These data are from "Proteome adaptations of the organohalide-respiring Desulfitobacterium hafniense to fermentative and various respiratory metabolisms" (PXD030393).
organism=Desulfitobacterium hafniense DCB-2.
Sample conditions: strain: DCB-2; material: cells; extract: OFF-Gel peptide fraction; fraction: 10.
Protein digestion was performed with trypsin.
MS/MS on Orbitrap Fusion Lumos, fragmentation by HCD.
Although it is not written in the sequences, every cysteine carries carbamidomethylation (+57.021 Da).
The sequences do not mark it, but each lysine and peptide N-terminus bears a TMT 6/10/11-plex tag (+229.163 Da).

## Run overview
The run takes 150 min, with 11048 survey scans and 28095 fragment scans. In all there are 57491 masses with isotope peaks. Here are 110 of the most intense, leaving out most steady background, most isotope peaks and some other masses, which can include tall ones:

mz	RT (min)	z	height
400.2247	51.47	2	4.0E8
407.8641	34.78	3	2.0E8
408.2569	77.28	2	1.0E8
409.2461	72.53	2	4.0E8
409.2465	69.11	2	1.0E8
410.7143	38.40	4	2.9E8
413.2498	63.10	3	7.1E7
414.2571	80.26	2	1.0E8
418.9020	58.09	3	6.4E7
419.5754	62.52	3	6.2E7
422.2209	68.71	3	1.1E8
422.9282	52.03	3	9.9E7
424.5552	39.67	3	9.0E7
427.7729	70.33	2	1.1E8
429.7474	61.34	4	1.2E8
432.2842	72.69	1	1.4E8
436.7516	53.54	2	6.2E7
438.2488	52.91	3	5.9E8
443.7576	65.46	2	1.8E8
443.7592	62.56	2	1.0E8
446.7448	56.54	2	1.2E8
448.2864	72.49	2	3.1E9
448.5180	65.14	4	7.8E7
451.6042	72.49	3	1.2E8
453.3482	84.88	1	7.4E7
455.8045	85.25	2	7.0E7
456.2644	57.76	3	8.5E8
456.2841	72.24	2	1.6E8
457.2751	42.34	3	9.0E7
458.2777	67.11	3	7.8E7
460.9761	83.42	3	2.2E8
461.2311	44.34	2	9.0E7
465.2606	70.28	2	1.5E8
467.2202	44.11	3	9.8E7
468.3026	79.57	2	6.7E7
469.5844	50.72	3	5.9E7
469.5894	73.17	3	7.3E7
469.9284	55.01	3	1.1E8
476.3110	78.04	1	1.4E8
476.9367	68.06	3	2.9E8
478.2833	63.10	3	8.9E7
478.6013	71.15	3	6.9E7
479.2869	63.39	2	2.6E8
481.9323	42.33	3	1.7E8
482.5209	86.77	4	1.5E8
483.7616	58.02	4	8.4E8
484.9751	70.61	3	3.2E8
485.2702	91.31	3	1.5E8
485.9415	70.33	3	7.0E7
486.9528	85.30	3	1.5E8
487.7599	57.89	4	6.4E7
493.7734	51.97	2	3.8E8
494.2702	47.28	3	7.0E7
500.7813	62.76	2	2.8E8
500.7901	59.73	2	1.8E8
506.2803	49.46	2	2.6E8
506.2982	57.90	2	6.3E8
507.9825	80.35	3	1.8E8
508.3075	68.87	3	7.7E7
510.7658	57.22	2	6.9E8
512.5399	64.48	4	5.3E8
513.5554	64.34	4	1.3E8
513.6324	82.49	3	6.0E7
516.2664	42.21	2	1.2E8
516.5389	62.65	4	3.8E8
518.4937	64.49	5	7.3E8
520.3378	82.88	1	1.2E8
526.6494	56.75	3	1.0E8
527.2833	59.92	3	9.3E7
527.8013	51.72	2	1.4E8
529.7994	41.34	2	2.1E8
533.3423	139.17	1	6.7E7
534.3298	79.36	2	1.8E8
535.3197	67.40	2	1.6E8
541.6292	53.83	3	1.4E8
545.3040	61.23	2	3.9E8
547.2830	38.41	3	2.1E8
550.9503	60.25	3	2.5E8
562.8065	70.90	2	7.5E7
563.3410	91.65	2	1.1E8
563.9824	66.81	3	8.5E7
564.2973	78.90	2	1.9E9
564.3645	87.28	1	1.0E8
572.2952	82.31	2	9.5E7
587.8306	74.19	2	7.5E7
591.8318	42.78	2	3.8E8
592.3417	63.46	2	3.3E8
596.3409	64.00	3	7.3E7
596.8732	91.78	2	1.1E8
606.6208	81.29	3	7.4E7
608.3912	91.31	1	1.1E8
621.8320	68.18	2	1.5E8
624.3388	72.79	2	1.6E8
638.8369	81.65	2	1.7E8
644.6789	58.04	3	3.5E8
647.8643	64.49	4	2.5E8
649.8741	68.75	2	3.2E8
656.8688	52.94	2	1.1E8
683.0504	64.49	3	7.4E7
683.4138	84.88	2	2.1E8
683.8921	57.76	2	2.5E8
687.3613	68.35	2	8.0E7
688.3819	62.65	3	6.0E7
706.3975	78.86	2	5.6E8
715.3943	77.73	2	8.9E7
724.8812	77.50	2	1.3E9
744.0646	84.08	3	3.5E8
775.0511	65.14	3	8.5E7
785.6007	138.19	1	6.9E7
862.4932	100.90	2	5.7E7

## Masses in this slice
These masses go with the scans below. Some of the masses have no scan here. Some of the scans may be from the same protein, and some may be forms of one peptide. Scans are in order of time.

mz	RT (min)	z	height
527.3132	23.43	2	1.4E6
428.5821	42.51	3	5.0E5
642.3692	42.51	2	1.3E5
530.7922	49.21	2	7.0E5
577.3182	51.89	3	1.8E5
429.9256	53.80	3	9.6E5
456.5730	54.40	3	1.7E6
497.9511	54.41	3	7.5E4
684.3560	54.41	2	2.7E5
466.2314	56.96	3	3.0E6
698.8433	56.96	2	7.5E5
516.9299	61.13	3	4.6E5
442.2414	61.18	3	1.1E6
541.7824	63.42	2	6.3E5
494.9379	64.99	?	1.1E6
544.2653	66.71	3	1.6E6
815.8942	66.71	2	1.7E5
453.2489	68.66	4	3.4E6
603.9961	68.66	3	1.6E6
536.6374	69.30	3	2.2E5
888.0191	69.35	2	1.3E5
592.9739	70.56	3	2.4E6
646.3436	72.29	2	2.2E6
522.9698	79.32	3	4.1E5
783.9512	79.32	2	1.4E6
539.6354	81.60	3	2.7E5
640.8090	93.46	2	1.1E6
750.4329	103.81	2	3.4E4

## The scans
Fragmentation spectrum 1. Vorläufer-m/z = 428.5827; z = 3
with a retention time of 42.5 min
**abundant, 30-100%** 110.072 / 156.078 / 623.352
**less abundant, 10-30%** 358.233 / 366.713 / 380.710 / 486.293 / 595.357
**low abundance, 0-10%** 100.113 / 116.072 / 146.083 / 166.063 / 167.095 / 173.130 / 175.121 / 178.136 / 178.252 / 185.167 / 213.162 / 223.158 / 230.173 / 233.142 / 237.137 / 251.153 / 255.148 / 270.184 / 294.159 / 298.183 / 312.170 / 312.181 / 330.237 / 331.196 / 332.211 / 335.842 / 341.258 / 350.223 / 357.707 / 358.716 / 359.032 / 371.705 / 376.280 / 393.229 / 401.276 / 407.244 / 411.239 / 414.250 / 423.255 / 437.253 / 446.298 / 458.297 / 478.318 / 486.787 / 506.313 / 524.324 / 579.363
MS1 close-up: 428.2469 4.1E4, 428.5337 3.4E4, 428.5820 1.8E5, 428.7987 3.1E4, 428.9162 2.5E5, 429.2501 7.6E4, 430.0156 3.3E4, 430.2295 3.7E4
Peaks accounted for: 156.078 = y1, 255.148 = y2, 312.170 = y3, 411.239 = y4, 524.324 = y5, 331.196 = y6²⁺, 358.233 = b1, 486.293 = b3, 623.352 = b4, 312.181 = b4²⁺, 380.710 = b5²⁺, 437.253 = b6²⁺, 486.787 = b7²⁺, 237.137 = y2-H2O, 294.159 = y3-H2O, 393.229 = y4-H2O, 371.705 = b5-H2O²⁺, 330.237 = a1, 401.276 = a2, 458.297 = a3, 595.357 = a4, 185.167 = int LV-CO, 213.162 = int LV, 223.158 = int HL-CO, 251.153 = int HL, 270.184 = int LVG, 350.223 = int HLV, 407.244 = int HLVG, 110.072 = Imm-H, 230.173 = tag ion
Interpretation: QAGHHLVGVH 0.99
Source protein: NAD-dependent glycerol-3-phosphate dehydrogenase domain protein (Dhaf_0154, B8FZD9)

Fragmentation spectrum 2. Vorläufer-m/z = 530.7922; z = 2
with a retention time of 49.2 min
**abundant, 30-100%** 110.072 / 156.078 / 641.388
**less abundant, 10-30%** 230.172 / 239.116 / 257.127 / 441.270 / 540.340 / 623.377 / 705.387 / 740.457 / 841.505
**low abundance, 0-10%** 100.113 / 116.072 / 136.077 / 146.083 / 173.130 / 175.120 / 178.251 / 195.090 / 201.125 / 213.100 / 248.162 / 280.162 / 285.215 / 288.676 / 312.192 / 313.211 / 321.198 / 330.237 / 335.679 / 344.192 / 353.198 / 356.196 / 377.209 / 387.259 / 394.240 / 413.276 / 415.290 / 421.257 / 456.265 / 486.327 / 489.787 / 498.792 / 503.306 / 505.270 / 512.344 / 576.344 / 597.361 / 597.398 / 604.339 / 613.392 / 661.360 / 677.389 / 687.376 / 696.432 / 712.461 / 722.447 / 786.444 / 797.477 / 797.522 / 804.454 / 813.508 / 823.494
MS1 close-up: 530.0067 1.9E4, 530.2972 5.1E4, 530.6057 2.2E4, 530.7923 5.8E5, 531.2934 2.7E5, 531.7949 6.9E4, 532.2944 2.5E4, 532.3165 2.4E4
Peaks accounted for: 156.078 = y1, 257.127 = y2, 356.196 = y3, 377.209 = b1, 505.270 = b2, 604.339 = b3, 705.387 = b4, 804.454 = b5, 239.116 = y2-H2O, 441.270 = b2-CH4SO, 540.340 = b3-CH4SO, 641.388 = b4-CH4SO, 687.376 = b4-H2O, 740.457 = b5-CH4SO, 786.444 = b5-H2O, 841.505 = b6-CH4SO, 576.344 = a3, 677.389 = a4, 498.792 = p-CH4SO²⁺, 173.130 = int VT-CO, 201.125 = int VT, 110.072 = Imm-H, 230.172 = tag ion
Interpretation: M[+15.9949]QVTVTH 0.99
Source protein: OsmC family protein (Dhaf_2780, B8FX85)

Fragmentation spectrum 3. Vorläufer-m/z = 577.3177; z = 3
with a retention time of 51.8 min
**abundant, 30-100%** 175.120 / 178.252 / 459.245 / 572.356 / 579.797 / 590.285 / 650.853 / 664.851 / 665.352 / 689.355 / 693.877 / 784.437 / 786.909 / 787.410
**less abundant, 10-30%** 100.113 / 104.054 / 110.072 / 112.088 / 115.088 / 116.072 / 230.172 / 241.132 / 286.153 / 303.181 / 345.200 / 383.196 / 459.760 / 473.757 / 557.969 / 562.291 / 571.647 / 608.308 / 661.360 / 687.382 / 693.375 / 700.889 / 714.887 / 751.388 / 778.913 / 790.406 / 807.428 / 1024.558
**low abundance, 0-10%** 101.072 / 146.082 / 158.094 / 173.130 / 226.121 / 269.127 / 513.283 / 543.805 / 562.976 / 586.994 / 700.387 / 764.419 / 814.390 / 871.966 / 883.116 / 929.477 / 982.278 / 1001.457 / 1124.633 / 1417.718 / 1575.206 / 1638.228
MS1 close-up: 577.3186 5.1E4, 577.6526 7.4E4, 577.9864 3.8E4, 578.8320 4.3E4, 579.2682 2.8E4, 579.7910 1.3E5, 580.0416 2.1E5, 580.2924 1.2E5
Peaks accounted for: 175.120 = y1, 303.181 = y2, 572.356 = y5, 687.382 = y6, 784.437 = y7, 693.375 = y12²⁺, 345.200 = b1, 459.245 = b2, 590.285 = b3, 689.355 = b4, 790.406 = b5, 473.757 = b6²⁺, 579.797 = b8²⁺, 608.308 = b9²⁺, 664.851 = b10²⁺, 158.094 = y1-NH3, 286.153 = y2-NH3, 1024.558 = y9-NH3, 929.477 = b6-NH3, 513.283 = b7-H2O²⁺, 562.291 = a3, 661.360 = a4, 571.647 = p-NH3³⁺, 383.196 = int PDGL, 101.072 = Imm-Q, 104.054 = Imm-M, 112.088 = Imm-R-NH3, 230.172 = tag ion, 665.352 = b10²⁺ isotope
Interpretation: DNMVTRPDGLVQR 0.99
Source protein: Protein translocase subunit SecA (secA, Q24MT3)

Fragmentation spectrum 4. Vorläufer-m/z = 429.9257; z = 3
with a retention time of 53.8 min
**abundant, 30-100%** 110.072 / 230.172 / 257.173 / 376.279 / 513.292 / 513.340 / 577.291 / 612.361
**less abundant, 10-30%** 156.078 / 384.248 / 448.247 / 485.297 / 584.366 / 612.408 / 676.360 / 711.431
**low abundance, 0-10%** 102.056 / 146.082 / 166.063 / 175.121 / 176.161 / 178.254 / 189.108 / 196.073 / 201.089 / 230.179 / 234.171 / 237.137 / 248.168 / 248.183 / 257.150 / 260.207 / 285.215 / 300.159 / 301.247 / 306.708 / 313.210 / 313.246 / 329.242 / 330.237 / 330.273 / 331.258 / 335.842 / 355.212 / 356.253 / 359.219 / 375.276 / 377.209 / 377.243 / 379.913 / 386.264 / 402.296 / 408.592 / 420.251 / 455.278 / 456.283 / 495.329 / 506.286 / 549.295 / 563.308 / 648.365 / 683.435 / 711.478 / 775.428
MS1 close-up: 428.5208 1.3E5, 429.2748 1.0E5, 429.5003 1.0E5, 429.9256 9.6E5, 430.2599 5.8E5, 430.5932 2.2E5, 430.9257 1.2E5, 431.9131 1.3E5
Peaks accounted for: 376.279 = y1, 513.340 = y2, 257.173 = y2²⁺, 612.408 = y3, 306.708 = y3²⁺, 711.478 = y4, 456.283 = y6²⁺, 377.209 = b1, 448.247 = b2, 577.291 = b3, 676.360 = b4, 775.428 = b5, 495.329 = y2-H2O, 384.248 = b2-CH4SO, 513.292 = b3-CH4SO, 612.361 = b4-CH4SO, 711.431 = b5-CH4SO, 420.251 = a2, 549.295 = a3, 648.365 = a4, 408.592 = p-CH4SO³⁺, 201.089 = int AE, 237.137 = int VH, 300.159 = int AEV, 102.056 = Imm-E, 110.072 = Imm-H, 230.172 = tag ion
Interpretation: M[+15.9949]AEVVHK 0.99
Source protein: NADH:flavin oxidoreductase/NADH oxidase (Dhaf_1023, B8FZK9)

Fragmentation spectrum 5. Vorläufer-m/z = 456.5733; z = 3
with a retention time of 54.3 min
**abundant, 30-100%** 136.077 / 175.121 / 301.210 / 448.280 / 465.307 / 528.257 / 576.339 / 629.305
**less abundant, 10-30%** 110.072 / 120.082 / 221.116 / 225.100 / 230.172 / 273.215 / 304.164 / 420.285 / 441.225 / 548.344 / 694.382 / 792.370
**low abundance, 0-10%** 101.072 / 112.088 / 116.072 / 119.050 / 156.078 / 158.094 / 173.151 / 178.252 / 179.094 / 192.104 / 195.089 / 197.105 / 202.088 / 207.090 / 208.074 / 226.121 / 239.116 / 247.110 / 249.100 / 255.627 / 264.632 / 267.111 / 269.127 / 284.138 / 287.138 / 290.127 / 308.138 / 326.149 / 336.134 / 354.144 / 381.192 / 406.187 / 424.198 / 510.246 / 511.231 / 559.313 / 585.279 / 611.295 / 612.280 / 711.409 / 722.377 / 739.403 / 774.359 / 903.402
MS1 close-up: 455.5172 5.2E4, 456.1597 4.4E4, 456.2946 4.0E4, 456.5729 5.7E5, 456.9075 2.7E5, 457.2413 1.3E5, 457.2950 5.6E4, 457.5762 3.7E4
Peaks accounted for: 175.121 = y1, 304.164 = y2, 441.225 = y3, 221.116 = y3²⁺, 528.257 = y4, 264.632 = y4²⁺, 629.305 = y5, 792.370 = y6, 301.210 = b1, 448.280 = b2, 576.339 = b3, 739.403 = b4, 158.094 = y1-NH3, 287.138 = y2-NH3, 424.198 = y3-NH3, 510.246 = y4-H2O, 511.231 = y4-NH3, 255.627 = y4-H2O²⁺, 611.295 = y5-H2O, 612.280 = y5-NH3, 774.359 = y6-H2O, 903.402 = y7-NH3, 559.313 = b3-NH3, 722.377 = b4-NH3, 273.215 = a1, 420.285 = a2, 548.344 = a3, 711.409 = a4, 197.105 = int SH-CO, 207.090 = int SH-H2O, 225.100 = int SH, 239.116 = int HE-CO, 249.100 = int HE-H2O, 267.111 = int HE, 308.138 = int TSH-H2O, 326.149 = int TSH, 336.134 = int SHE-H2O, 354.144 = int SHE, 101.072 = Imm-Q, 110.072 = Imm-H, 112.088 = Imm-R-NH3, 120.082 = Imm-F, 136.077 = Imm-Y, 230.172 = tag ion
Interpretation: AFQYTSHER 0.99
Source protein: Putative serine protein kinase, PrkA (Dhaf_3006, B8FYV6)

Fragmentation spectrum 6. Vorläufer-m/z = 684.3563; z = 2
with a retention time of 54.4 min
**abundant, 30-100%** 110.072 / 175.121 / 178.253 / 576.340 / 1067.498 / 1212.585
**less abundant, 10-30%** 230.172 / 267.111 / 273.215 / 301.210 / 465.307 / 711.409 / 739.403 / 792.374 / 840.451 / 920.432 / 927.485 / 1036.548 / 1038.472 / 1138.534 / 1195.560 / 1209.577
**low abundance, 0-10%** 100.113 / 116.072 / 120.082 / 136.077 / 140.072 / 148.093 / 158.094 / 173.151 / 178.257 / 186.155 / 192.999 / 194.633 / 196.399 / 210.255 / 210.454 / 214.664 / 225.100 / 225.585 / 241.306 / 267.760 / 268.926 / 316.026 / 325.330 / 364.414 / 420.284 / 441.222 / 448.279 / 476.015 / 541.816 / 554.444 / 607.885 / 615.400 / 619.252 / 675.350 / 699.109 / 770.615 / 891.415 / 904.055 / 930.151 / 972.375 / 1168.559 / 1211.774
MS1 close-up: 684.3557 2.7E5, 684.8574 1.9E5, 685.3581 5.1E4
The same neutral mass as scan 5, in a different charge state and at about the same time. Recurring here: scan 5's b1, b2, b3, b4, y1, y3 and y6.
Peaks accounted for: 175.121 = y1, 441.222 = y3, 792.374 = y6, 920.432 = y7, 1067.498 = y8, 301.210 = b1, 448.279 = b2, 576.340 = b3, 739.403 = b4, 840.451 = b5, 927.485 = b6, 158.094 = y1-NH3, 273.215 = a1, 420.284 = a2, 711.409 = a4, 675.350 = p-H2O²⁺, 110.072 = Imm-H, 120.082 = Imm-F, 136.077 = Imm-Y, 230.172 = tag ion
Interpretation: AFQYTSHER 0.99
Source protein: Putative serine protein kinase, PrkA (Dhaf_3006, B8FYV6)

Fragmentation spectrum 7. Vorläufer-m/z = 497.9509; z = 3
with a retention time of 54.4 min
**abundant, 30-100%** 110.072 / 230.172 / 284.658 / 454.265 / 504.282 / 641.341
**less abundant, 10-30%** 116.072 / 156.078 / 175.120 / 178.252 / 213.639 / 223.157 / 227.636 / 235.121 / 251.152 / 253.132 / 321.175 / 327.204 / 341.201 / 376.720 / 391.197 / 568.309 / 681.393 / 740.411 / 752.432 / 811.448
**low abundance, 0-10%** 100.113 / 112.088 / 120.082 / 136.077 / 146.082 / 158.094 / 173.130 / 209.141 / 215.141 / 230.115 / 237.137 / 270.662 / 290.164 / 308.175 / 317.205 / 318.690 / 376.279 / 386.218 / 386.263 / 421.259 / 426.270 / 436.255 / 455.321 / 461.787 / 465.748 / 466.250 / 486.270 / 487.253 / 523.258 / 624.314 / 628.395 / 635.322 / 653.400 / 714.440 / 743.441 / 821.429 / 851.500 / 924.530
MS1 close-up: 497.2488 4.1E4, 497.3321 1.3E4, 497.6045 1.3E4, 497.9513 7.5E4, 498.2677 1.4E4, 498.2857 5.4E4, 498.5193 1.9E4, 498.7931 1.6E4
Peaks accounted for: 175.120 = y1, 391.197 = y3, 504.282 = y4, 641.341 = y5, 321.175 = y5²⁺, 740.411 = y6, 811.448 = y7, 924.530 = y8, 317.205 = b1, 454.265 = b2, 227.636 = b2²⁺, 568.309 = b3, 284.658 = b3²⁺, 681.393 = b4, 341.201 = b4²⁺, 752.432 = b5, 376.720 = b5²⁺, 851.500 = b6, 158.094 = y1-NH3, 486.270 = y4-H2O, 487.253 = y4-NH3, 624.314 = y5-NH3, 436.255 = b2-H2O, 426.270 = a2, 653.400 = a4, 209.141 = int VH-CO, 223.157 = int HL-CO, 237.137 = int VH, 251.152 = int HL, 308.175 = int AVH, 421.259 = int LAVH, 110.072 = Imm-H, 112.088 = Imm-R-NH3, 230.172 = tag ion
Interpretation: SHNLAVHLSER 0.99
Source protein: phospholipase D (Dhaf_2987, B8FYT7)

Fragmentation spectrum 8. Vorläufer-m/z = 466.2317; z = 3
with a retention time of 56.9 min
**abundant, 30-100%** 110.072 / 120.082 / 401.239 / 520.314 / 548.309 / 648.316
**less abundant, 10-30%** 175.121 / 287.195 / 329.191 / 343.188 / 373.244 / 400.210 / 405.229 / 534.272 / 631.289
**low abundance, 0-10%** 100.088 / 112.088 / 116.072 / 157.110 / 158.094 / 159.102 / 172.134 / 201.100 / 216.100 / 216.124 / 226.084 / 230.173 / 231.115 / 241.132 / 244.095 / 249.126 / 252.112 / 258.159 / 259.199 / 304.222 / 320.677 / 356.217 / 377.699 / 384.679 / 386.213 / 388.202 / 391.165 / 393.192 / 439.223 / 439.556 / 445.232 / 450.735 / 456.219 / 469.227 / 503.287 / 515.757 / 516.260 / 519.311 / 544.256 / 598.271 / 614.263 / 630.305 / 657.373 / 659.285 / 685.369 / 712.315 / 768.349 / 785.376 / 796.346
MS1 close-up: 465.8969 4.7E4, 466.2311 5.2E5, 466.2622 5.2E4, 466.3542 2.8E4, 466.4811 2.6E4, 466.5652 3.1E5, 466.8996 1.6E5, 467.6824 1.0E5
Peaks accounted for: 175.121 = y1, 469.227 = y3, 598.271 = y4, 712.315 = y5, 287.195 = b1, 401.239 = b2, 548.309 = b3, 685.369 = b4, 343.188 = b4²⁺, 400.210 = b5²⁺, 157.110 = y1-H2O, 158.094 = y1-NH3, 258.159 = y2-CH4SO, 405.229 = y3-CH4SO, 534.272 = y4-CH4SO, 648.316 = y5-CH4SO, 785.376 = y6-CH4SO, 456.219 = b6-NH3²⁺, 259.199 = a1, 373.244 = a2, 520.314 = a3, 657.373 = a4, 216.100 = int NE-CO, 226.084 = int NE-H2O, 244.095 = int NE, 252.112 = int HN, 391.165 = int NEF, 110.072 = Imm-H, 112.088 = Imm-R-NH3, 120.082 = Imm-F, 230.173 = tag ion
Interpretation: GNFHNEFM[+15.9949]R 0.99
Source protein: 4Fe-4S ferredoxin iron-sulfur binding domain protein (Dhaf_0675, B8FVV4)

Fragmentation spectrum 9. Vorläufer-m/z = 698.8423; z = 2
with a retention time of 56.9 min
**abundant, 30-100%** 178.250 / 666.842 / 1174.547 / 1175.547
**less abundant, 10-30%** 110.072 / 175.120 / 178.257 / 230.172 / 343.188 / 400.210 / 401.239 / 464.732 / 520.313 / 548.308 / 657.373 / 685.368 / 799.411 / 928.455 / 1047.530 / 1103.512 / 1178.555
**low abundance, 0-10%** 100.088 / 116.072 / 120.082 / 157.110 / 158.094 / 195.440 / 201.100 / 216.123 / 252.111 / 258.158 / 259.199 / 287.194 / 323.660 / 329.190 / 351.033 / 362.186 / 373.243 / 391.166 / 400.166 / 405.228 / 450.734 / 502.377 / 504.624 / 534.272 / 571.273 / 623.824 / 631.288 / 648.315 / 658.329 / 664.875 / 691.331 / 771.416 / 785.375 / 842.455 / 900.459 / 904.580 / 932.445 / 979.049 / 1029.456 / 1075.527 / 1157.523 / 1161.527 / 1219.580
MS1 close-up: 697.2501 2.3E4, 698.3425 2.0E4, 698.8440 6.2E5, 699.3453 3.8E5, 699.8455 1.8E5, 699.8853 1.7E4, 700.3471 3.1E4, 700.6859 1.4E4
Same neutral mass as scan 8, in a different charge state and at about the same time. Shared peaks include scan 8's b1, b2, b3, b4, b4²⁺, b5²⁺ and y1.
Peaks accounted for: 175.120 = y1, 287.194 = b1, 401.239 = b2, 548.308 = b3, 685.368 = b4, 343.188 = b4²⁺, 799.411 = b5, 400.210 = b5²⁺, 928.455 = b6, 464.732 = b6²⁺, 1075.527 = b7, 157.110 = y1-H2O, 158.094 = y1-NH3, 258.158 = y2-CH4SO, 405.228 = y3-CH4SO, 534.272 = y4-CH4SO, 648.315 = y5-CH4SO, 785.375 = y6-CH4SO, 932.445 = y7-CH4SO, 259.199 = a1, 373.243 = a2, 520.313 = a3, 657.373 = a4, 771.416 = a5, 900.459 = a6, 1047.530 = a7, 666.842 = p-CH4SO²⁺, 391.166 = int NEF, 110.072 = Imm-H, 120.082 = Imm-F, 230.172 = tag ion
Interpretation: GNFHNEFM[+15.9949]R 0.99
Source protein: 4Fe-4S ferredoxin iron-sulfur binding domain protein (Dhaf_0675, B8FVV4)

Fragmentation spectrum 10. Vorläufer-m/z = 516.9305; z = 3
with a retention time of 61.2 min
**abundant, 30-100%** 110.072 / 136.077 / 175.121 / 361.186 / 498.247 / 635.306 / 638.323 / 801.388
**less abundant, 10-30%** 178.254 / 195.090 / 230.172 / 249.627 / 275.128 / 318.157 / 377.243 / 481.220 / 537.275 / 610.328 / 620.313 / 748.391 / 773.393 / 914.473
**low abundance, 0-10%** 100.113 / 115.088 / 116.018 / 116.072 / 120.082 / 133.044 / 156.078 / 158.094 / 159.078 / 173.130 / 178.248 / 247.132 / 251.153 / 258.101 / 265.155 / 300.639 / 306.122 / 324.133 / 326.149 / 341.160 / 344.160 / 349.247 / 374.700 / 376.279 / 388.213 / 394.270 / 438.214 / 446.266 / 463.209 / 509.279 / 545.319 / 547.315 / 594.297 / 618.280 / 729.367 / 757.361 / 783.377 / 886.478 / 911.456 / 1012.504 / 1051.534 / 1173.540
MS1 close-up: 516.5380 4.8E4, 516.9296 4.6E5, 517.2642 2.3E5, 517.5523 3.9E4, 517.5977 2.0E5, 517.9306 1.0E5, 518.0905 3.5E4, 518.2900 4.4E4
Peaks accounted for: 175.121 = y1, 361.186 = y3, 498.247 = y4, 249.627 = y4²⁺, 635.306 = y5, 318.157 = y5²⁺, 748.391 = y6, 374.700 = y6²⁺, 911.456 = y7, 1012.504 = y8, 377.243 = b1, 537.275 = b2, 638.323 = b3, 801.388 = b4, 914.473 = b5, 1051.534 = b6, 158.094 = y1-NH3, 344.160 = y3-NH3, 481.220 = y4-NH3, 618.280 = y5-NH3, 620.313 = b3-H2O, 783.377 = b4-H2O, 349.247 = a1, 509.279 = a2, 610.328 = a3, 773.393 = a4, 886.478 = a5, 195.090 = int HG, 247.132 = int HH-CO, 251.153 = int LH, 275.128 = int HH, 306.122 = int HGE-H2O, 324.133 = int HGE, 388.213 = int LHH, 110.072 = Imm-H, 120.082 = Imm-F, 133.044 = Imm-C(cam), 136.077 = Imm-Y, 230.172 = tag ion
Interpretation: FCTYLHHGER 0.99
Source protein: NAD-dependent glycerol-3-phosphate dehydrogenase domain protein (Dhaf_0154, B8FZD9)

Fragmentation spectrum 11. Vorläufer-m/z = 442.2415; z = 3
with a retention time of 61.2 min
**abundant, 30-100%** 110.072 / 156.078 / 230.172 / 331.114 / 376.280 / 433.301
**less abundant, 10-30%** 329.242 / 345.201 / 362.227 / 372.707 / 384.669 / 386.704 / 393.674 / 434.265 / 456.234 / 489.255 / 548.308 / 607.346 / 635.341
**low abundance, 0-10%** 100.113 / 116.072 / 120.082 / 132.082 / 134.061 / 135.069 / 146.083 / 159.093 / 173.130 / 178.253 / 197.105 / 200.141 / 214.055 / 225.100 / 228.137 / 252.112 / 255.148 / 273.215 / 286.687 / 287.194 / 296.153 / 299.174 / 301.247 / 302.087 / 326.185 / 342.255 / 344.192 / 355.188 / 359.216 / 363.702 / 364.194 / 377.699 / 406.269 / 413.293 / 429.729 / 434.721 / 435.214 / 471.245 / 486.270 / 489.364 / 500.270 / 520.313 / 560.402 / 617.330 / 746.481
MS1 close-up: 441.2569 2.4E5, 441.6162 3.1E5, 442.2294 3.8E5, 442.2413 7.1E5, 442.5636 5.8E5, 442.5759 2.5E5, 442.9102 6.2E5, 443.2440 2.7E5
Peaks accounted for: 156.078 = y1, 255.148 = y2, 326.185 = y3, 287.194 = b1, 434.265 = b2, 548.308 = b3, 635.341 = b4, 386.704 = b5²⁺, 500.270 = b7²⁺, 617.330 = b4-H2O, 377.699 = b5-H2O²⁺, 434.721 = b6-H2O²⁺, 435.214 = b6-NH3²⁺, 406.269 = a2, 520.313 = a3, 607.346 = a4, 299.174 = int NLA, 110.072 = Imm-H, 120.082 = Imm-F, 230.172 = tag ion
Interpretation: GFNSHNLAVH 0.99
Source protein: phospholipase D (Dhaf_2987, B8FYT7)

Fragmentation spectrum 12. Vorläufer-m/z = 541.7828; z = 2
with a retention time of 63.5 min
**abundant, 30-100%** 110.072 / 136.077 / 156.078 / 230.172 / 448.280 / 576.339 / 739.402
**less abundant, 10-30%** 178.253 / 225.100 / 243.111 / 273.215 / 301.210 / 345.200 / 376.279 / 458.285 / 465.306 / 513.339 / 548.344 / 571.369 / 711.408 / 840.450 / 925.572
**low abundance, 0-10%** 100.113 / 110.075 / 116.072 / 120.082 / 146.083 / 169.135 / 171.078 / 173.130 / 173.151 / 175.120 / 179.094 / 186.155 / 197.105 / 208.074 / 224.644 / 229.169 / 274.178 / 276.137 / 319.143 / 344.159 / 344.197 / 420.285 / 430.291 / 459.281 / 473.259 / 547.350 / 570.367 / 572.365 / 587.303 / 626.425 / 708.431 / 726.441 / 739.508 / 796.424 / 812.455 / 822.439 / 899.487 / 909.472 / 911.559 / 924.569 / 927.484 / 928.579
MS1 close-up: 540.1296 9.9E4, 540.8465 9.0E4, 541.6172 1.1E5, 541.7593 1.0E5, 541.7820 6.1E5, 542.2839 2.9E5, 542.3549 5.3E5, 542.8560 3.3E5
Against scan 6, this peptide measures about 285.15 Da lighter. Shared peaks include scan 6's b1, b2, b3, b4, b5 and b6. Shifted by that mass: that scan's y3 to 156.078 (y1 here).
Peaks accounted for: 156.078 = y1, 243.111 = y2, 344.159 = y3, 301.210 = b1, 448.280 = b2, 576.339 = b3, 739.402 = b4, 840.450 = b5, 927.484 = b6, 225.100 = y2-H2O, 822.439 = b5-H2O, 909.472 = b6-H2O, 273.215 = a1, 420.285 = a2, 548.344 = a3, 711.408 = a4, 812.455 = a5, 899.487 = a6, 276.137 = int FQ, 110.072 = Imm-H, 120.082 = Imm-F, 136.077 = Imm-Y, 230.172 = tag ion
Interpretation: AFQYTSH 0.98
Source protein: Putative serine protein kinase, PrkA (Dhaf_3006, B8FYV6)

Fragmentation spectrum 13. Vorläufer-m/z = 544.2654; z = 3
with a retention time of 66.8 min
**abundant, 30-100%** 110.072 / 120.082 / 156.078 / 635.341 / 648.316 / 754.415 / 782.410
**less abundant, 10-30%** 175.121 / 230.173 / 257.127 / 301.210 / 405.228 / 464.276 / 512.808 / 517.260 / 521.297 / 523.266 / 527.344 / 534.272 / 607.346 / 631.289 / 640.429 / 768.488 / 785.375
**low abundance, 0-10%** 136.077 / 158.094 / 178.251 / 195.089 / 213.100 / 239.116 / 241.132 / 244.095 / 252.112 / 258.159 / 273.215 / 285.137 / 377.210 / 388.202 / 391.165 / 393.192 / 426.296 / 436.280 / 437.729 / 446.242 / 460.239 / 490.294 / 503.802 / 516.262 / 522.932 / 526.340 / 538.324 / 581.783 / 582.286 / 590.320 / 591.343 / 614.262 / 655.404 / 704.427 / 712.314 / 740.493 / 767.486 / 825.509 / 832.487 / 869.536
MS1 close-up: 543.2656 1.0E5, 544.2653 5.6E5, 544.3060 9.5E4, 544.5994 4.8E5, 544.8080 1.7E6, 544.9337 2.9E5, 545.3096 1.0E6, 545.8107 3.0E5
Against scan 8, the neutral mass is about 234.10 Da heavier. Shared peaks include that scan's y1 and y5. Moved by the same mass, divided by the ion's charge: that scan's b1 to 521.297 (b3 here), b2 to 635.341 (b4 here), b3 to 782.410 (b5 here), b4²⁺ to 460.239 (b6²⁺ here), b5²⁺ to 517.260 (b7²⁺ here).
Peaks accounted for: 175.121 = y1, 712.314 = y5, 301.210 = b1, 464.276 = b2, 521.297 = b3, 635.341 = b4, 782.410 = b5, 460.239 = b6²⁺, 517.260 = b7²⁺, 581.783 = b8²⁺, 158.094 = y1-NH3, 258.159 = y2-CH4SO, 405.228 = y3-CH4SO, 534.272 = y4-CH4SO, 648.316 = y5-CH4SO, 785.375 = y6-CH4SO, 273.215 = a1, 436.280 = a2, 607.346 = a4, 754.415 = a5, 522.932 = p-CH4SO³⁺, 244.095 = int NE, 252.112 = int HN, 285.137 = int FH, 391.165 = int NEF, 110.072 = Imm-H, 120.082 = Imm-F, 136.077 = Imm-Y, 230.173 = tag ion, 582.286 = b8²⁺ isotope
Interpretation: AYGNFHNEFM[+15.9949]R 0.99
Source protein: 4Fe-4S ferredoxin iron-sulfur binding domain protein (Dhaf_0675, B8FVV4)

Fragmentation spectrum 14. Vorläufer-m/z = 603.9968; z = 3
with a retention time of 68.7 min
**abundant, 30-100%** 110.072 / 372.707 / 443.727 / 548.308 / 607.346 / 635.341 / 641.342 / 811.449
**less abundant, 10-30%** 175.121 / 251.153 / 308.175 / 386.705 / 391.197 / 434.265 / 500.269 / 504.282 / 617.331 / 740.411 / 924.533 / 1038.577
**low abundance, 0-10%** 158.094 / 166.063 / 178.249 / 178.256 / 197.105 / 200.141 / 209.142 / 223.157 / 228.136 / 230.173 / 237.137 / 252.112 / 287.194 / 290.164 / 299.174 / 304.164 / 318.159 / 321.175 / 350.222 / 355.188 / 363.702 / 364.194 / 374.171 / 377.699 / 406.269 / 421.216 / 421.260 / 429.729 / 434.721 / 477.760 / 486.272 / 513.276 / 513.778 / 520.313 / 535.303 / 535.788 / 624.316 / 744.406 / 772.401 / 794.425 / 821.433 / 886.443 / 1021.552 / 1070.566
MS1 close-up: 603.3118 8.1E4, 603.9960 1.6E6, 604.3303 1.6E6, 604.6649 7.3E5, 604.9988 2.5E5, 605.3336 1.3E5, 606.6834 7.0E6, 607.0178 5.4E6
Against scan 7, this peptide measures about 318.14 Da heavier. Recurring here: that scan's y1, y3, y4, y5, y5²⁺, y6, y7 and y8. Shifted by that mass, divided by the ion's charge: scan 7's b1 to 635.341 (b4 here), b2 to 772.401 (b5 here), b2²⁺ to 386.705 (b5²⁺ here), b3 to 886.443 (b6 here), b3²⁺ to 443.727 (b6²⁺ here).
Peaks accounted for: 175.121 = y1, 304.164 = y2, 391.197 = y3, 504.282 = y4, 641.342 = y5, 321.175 = y5²⁺, 740.411 = y6, 811.449 = y7, 924.533 = y8, 1038.577 = y9, 287.194 = b1, 434.265 = b2, 548.308 = b3, 635.341 = b4, 772.401 = b5, 386.705 = b5²⁺, 886.443 = b6, 443.727 = b6²⁺, 500.269 = b7²⁺, 1070.566 = b8, 535.788 = b8²⁺, 158.094 = y1-NH3, 374.171 = y3-NH3, 486.272 = y4-H2O, 624.316 = y5-NH3, 794.425 = y7-NH3, 1021.552 = y9-NH3, 617.331 = b4-H2O, 377.699 = b5-H2O²⁺, 434.721 = b6-H2O²⁺, 406.269 = a2, 520.313 = a3, 607.346 = a4, 744.406 = a5, 200.141 = int NL-CO, 209.142 = int VH-CO, 223.157 = int HL-CO, 228.136 = int NL, 237.137 = int VH, 251.153 = int HL, 252.112 = int HN, 299.174 = int NLA, 308.175 = int AVH, 350.222 = int VHL, 421.260 = int LAVH, 110.072 = Imm-H, 230.173 = tag ion
Interpretation: GFNSHNLAVHLSER 0.99
Source protein: phospholipase D (Dhaf_2987, B8FYT7)

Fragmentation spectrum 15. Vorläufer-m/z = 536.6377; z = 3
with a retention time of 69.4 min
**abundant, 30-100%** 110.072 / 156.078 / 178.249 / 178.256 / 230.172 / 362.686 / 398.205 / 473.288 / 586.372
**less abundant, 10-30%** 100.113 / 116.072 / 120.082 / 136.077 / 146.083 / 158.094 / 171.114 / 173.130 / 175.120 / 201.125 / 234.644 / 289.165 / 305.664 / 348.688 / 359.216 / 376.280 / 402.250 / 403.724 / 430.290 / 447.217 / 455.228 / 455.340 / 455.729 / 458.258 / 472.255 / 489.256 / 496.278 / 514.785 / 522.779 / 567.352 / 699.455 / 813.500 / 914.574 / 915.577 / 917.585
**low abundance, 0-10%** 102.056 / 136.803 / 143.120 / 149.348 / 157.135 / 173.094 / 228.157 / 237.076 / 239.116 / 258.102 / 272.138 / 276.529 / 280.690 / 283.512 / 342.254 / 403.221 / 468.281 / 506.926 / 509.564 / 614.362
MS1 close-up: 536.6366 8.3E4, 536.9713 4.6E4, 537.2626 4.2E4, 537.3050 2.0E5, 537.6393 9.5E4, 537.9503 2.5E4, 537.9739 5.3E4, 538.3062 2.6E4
Peaks accounted for: 175.120 = y1, 289.165 = y3, 402.250 = y4, 473.288 = y5, 586.372 = y6, 699.455 = y7, 813.500 = y8, 359.216 = b1, 496.278 = b2, 305.664 = b3²⁺, 362.686 = b4²⁺, 398.205 = b5²⁺, 455.228 = b6²⁺, 158.094 = y1-NH3, 272.138 = y3-NH3, 468.281 = a2, 143.120 = int LG-CO, 171.114 = int LG, 102.056 = Imm-E, 110.072 = Imm-H, 230.172 = tag ion, 455.729 = b6²⁺ isotope
Interpretation: EHNNANILALGGR 0.99
Source protein: Sugar-phosphate isomerase, RpiB/LacA/LacB family (Dhaf_4828, B8FZ71)

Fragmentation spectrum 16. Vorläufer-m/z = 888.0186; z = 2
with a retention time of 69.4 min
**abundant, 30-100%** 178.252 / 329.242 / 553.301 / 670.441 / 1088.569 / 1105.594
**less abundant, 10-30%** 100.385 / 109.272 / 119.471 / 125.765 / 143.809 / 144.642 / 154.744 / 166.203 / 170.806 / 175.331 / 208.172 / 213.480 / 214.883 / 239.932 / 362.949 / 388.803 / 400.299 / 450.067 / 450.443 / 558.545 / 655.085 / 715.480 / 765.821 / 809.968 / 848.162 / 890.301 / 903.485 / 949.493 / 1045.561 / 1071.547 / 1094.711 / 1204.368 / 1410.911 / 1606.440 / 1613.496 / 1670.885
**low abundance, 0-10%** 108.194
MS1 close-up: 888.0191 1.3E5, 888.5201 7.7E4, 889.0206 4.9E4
Peaks accounted for: 1105.594 = y9, 553.301 = y9²⁺, 329.242 = b1, 670.441 = b4, 1088.569 = y9-NH3
Interpretation: VLLDPHSRPENLR 0.60
Source protein: Riboflavin biosynthesis protein RibBA (ribBA, B8FXB5), if the peptide is right

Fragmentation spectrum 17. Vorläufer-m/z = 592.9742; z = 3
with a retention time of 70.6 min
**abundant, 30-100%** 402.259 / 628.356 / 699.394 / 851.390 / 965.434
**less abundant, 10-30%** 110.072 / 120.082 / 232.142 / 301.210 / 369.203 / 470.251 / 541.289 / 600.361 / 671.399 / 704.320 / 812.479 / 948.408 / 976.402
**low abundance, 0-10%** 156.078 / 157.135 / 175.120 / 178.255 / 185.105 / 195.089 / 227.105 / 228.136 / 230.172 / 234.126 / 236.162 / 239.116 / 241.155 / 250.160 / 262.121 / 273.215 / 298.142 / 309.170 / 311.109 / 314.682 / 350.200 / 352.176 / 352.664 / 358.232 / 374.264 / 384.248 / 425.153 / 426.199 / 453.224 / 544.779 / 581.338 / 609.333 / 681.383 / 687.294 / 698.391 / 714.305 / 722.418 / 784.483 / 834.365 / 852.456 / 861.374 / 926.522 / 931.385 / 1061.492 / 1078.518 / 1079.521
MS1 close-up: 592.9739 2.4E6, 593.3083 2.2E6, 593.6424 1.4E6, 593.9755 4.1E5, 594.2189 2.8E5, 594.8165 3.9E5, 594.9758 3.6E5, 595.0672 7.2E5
Peaks accounted for: 175.120 = y1, 232.142 = y2, 369.203 = y3, 185.105 = y3²⁺, 470.251 = y4, 541.289 = y5, 704.320 = y6, 352.664 = y6²⁺, 851.390 = y7, 426.199 = y7²⁺, 965.434 = y8, 1078.518 = y9, 301.210 = b1, 402.259 = b2, 628.356 = b4, 699.394 = b5, 812.479 = b6, 926.522 = b7, 352.176 = y3-NH3, 453.224 = y4-NH3, 687.294 = y6-NH3, 834.365 = y7-NH3, 948.408 = y8-NH3, 1061.492 = y9-NH3, 384.248 = b2-H2O, 681.383 = b5-H2O, 273.215 = a1, 374.264 = a2, 600.361 = a4, 671.399 = a5, 784.483 = a6, 195.089 = int HG, 227.105 = int PE, 228.136 = int IN, 234.126 = int NF-CO, 239.116 = int TH, 262.121 = int NF, 298.142 = int PEA, 311.109 = int FM[+31.9898], 425.153 = int NFM[+31.9898], 110.072 = Imm-H, 120.082 = Imm-F, 230.172 = tag ion, 1079.521 = y9 isotope
Interpretation: ATPEAINFM[+31.9898]ATHGR 0.90
Source protein: Riboflavin biosynthesis protein RibBA (ribBA, B8FXB5)

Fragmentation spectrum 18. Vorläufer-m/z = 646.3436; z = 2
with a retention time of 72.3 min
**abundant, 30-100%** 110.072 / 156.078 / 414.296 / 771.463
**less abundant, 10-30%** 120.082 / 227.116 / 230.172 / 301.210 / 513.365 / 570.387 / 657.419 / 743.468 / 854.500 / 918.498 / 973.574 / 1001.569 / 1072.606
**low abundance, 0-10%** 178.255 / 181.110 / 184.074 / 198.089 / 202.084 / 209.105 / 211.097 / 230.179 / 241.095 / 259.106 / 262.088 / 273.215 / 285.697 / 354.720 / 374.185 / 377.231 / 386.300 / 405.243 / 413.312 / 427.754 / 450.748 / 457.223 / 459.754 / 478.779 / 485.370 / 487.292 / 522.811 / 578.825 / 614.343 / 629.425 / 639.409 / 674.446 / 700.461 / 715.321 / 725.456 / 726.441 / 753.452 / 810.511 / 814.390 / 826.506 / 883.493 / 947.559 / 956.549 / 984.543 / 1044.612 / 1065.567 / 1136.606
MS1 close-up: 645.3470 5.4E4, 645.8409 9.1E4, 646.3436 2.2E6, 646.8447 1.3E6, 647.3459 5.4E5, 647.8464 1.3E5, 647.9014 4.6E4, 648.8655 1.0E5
Peaks accounted for: 156.078 = y1, 227.116 = y2, 374.185 = y3, 301.210 = b1, 414.296 = b2, 513.365 = b3, 570.387 = b4, 657.419 = b5, 771.463 = b6, 918.498 = b7, 1065.567 = b8, 1136.606 = b9, 209.105 = y2-H2O, 457.223 = y4-CH4SO, 715.321 = y7-CH4SO, 814.390 = y8-CH4SO, 639.409 = b5-H2O, 753.452 = b6-H2O, 854.500 = b7-CH4SO, 1001.569 = b8-CH4SO, 1072.606 = b9-CH4SO, 273.215 = a1, 386.300 = a2, 485.370 = a3, 629.425 = a5, 743.468 = a6, 614.343 = p-CH4SO²⁺, 184.074 = int SN-H2O, 202.084 = int SN, 241.095 = int GSN-H2O, 259.106 = int GSN, 262.088 = int NM[+15.9949], 110.072 = Imm-H, 120.082 = Imm-F, 230.172 = tag ion
Interpretation: AIVGSNM[+15.9949]FAH 0.99
Source protein: Homocitrate synthase (Dhaf_1522, B8FP49)

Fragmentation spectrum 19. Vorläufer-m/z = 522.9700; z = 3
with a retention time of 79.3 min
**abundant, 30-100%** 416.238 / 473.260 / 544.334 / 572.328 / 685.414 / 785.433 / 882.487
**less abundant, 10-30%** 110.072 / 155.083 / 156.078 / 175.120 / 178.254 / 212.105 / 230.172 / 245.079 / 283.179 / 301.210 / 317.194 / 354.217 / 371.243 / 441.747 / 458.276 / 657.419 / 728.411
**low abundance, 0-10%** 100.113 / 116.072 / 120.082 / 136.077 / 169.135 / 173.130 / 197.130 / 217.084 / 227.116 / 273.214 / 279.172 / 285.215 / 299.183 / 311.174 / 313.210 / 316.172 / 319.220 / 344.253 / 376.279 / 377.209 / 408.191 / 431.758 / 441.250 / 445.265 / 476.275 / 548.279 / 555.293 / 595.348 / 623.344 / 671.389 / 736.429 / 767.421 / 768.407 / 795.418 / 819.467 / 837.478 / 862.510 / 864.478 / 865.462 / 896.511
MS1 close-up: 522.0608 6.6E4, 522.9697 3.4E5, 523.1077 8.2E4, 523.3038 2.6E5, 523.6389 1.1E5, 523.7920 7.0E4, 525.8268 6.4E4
Peaks accounted for: 175.120 = y1, 371.243 = y3, 458.276 = y4, 671.389 = y6, 728.411 = y7, 785.433 = y8, 882.487 = y9, 441.747 = y9²⁺, 301.210 = b1, 416.238 = b2, 473.260 = b3, 572.328 = b4, 685.414 = b5, 896.511 = b8, 354.217 = y3-NH3, 441.250 = y4-NH3, 767.421 = y8-H2O, 768.407 = y8-NH3, 864.478 = y9-H2O, 865.462 = y9-NH3, 273.214 = a1, 445.265 = a3, 544.334 = a4, 657.419 = a5, 155.083 = int PG, 169.135 = int PV-CO, 197.130 = int PV, 212.105 = int PGG, 311.174 = int PGGV, 230.172 = tag ion
Interpretation: AN[+0.9840]GVLPGGVNSPVR 0.99
Source protein: Glutamate-1-semialdehyde 2,1-aminomutase (hemL, B8G2L6)

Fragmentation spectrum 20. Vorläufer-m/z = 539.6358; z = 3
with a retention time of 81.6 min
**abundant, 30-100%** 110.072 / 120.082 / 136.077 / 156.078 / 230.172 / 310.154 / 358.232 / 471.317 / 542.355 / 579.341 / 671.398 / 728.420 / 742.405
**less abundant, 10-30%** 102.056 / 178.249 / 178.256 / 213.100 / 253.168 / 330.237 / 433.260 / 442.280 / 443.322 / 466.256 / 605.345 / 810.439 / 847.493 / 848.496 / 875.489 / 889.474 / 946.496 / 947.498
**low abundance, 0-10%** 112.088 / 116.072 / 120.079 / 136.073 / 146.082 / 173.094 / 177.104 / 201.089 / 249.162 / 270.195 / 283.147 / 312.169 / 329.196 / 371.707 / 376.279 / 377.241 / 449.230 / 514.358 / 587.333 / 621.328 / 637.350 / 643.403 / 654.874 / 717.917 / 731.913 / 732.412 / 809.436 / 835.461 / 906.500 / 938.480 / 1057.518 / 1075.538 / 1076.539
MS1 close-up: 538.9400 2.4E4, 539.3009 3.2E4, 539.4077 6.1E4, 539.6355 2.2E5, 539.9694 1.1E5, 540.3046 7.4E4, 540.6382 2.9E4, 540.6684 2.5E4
Peaks accounted for: 156.078 = y1, 213.100 = y2, 310.154 = y3, 466.256 = y4, 579.341 = y5, 742.405 = y6, 371.707 = y6²⁺, 889.474 = y7, 946.496 = y8, 1075.538 = y9, 358.232 = b1, 471.317 = b2, 542.355 = b3, 671.398 = b4, 728.420 = b5, 875.489 = b6, 449.230 = y4-NH3, 621.328 = y11-H2O²⁺, 330.237 = a1, 443.322 = a2, 514.358 = a3, 643.403 = a4, 847.493 = a6, 173.094 = int AE-CO, 201.089 = int AE, 270.195 = int IR, 433.260 = int YIR, 102.056 = Imm-E, 110.072 = Imm-H, 112.088 = Imm-R-NH3, 120.082 = Imm-F, 136.077 = Imm-Y, 230.172 = tag ion, 947.498 = y8 isotope, 1076.539 = y9 isotope
Interpretation: QLAEGFYIRPGH 0.99
Source protein: Isocitrate/isopropylmalate dehydrogenase (Dhaf_1796, B8FQF2)

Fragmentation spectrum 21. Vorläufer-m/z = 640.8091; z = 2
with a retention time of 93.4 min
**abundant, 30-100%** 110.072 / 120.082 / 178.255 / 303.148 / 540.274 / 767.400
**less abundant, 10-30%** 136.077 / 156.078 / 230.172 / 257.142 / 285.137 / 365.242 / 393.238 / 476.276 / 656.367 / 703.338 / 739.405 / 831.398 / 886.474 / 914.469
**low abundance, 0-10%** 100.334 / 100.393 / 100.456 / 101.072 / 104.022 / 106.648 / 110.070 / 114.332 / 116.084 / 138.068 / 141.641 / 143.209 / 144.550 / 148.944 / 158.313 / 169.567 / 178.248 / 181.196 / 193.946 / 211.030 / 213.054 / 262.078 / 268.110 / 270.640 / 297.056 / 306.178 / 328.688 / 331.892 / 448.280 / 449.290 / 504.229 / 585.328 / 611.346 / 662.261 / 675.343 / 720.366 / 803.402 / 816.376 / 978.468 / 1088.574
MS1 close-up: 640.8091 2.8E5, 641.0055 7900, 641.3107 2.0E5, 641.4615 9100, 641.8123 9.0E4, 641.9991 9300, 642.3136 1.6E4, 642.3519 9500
Peaks accounted for: 303.148 = y2, 393.238 = b1, 540.274 = b2, 703.338 = b3, 831.398 = b4, 978.468 = b5, 285.137 = y2-H2O, 476.276 = b2-CH4SO, 767.400 = b4-CH4SO, 914.469 = b5-CH4SO, 365.242 = a1, 675.343 = a3, 803.402 = a4, 101.072 = Imm-Q, 110.072 = Imm-H, 120.082 = Imm-F, 136.077 = Imm-Y, 230.172 = tag ion
Interpretation: YM[+15.9949]YQFHF 0.95
Source protein: Formylmethanofuran dehydrogenase subunit E region (Dhaf_2992, B8FYU2)

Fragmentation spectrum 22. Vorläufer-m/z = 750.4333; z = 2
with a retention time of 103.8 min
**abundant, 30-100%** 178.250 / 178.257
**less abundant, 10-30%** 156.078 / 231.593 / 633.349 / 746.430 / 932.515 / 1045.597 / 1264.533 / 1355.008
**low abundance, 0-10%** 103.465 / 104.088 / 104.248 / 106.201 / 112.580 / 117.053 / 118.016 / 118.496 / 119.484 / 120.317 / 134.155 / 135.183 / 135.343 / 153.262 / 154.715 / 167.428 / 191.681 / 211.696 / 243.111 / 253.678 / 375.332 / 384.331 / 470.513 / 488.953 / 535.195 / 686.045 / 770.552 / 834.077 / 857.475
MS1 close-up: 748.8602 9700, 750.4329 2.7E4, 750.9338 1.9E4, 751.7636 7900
Peaks accounted for: 156.078 = y1, 243.111 = y2, 633.349 = b4, 746.430 = b5, 932.515 = b6, 1045.597 = b7
Interpretation: STTNIWIIVSH 0.99
Source protein: phospholipase D (Dhaf_2987, B8FYT7)

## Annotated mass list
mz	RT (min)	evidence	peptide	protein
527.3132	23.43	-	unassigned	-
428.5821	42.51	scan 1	QAGHHLVGVH	NAD-dependent glycerol-3-phosphate dehydrogenase domain protein (B8FZD9)
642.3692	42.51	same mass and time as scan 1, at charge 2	QAGHHLVGVH	NAD-dependent glycerol-3-phosphate dehydrogenase domain protein (B8FZD9)
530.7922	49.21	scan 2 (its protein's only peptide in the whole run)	M[+15.9949]QVTVTH	OsmC family protein (B8FX85) (rests on one peptide)
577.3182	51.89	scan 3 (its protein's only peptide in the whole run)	DNMVTRPDGLVQR	secA (rests on one peptide)
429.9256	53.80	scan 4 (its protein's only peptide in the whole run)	M[+15.9949]AEVVHK	NADH:flavin oxidoreductase/NADH oxidase (B8FZK9) (rests on one peptide)
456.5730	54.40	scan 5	AFQYTSHER	Putative serine protein kinase, PrkA (B8FYV6)
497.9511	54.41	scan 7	SHNLAVHLSER	phospholipase D (B8FYT7)
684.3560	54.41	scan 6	AFQYTSHER	Putative serine protein kinase, PrkA (B8FYV6)
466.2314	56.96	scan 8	GNFHNEFM[+15.9949]R	4Fe-4S ferredoxin iron-sulfur binding domain protein (B8FVV4)
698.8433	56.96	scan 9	GNFHNEFM[+15.9949]R	4Fe-4S ferredoxin iron-sulfur binding domain protein (B8FVV4)
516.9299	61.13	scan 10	FCTYLHHGER	NAD-dependent glycerol-3-phosphate dehydrogenase domain protein (B8FZD9)
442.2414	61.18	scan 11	GFNSHNLAVH	phospholipase D (B8FYT7)
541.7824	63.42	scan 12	AFQYTSH	Putative serine protein kinase, PrkA (B8FYV6)
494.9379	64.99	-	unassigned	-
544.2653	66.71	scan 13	AYGNFHNEFM[+15.9949]R	4Fe-4S ferredoxin iron-sulfur binding domain protein (B8FVV4)
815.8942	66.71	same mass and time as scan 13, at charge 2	AYGNFHNEFM[+15.9949]R	4Fe-4S ferredoxin iron-sulfur binding domain protein (B8FVV4)
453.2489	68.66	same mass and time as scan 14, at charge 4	GFNSHNLAVHLSER	phospholipase D (B8FYT7)
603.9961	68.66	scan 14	GFNSHNLAVHLSER	phospholipase D (B8FYT7)
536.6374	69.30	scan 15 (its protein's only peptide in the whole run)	EHNNANILALGGR	Sugar-phosphate isomerase, RpiB/LacA/LacB family (B8FZ71) (rests on one peptide)
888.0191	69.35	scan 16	VLLDPHSRPENLR (uncertain)	ribBA, if the peptide is right
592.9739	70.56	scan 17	ATPEAINFM[+31.9898]ATHGR	ribBA
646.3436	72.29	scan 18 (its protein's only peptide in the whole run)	AIVGSNM[+15.9949]FAH	Homocitrate synthase (B8FP49) (rests on one peptide)
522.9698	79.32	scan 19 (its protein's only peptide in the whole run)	AN[+0.9840]GVLPGGVNSPVR	hemL (rests on one peptide)
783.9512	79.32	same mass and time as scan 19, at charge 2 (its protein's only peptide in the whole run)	AN[+0.9840]GVLPGGVNSPVR	hemL (rests on one peptide)
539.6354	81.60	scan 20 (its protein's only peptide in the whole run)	QLAEGFYIRPGH	Isocitrate/isopropylmalate dehydrogenase (B8FQF2) (rests on one peptide)
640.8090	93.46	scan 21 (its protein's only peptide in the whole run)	YM[+15.9949]YQFHF	Formylmethanofuran dehydrogenase subunit E region (B8FYU2) (rests on one peptide)
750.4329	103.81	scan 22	STTNIWIIVSH	phospholipase D (B8FYT7)

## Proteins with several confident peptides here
- Scans 1 and 10: 2 peptides of NAD-dependent glycerol-3-phosphate dehydrogenase domain protein (Dhaf_0154, B8FZD9). These scans cover residues 21-30 and 40-49 of its 292 residues.
- Scans 5, 6 and 12: 2 peptides of Putative serine protein kinase, PrkA (Dhaf_3006, B8FYV6). These scans cover residues 560-568 of its 633 residues.
- Scans 7, 11, 14 and 22: 4 peptides of phospholipase D (Dhaf_2987, B8FYT7). These scans cover residues 150-163 and 217-227 of its 349 residues.
- Scans 8, 9 and 13: 2 peptides of 4Fe-4S ferredoxin iron-sulfur binding domain protein (Dhaf_0675, B8FVV4). These scans cover residues 159-169 of its 249 residues.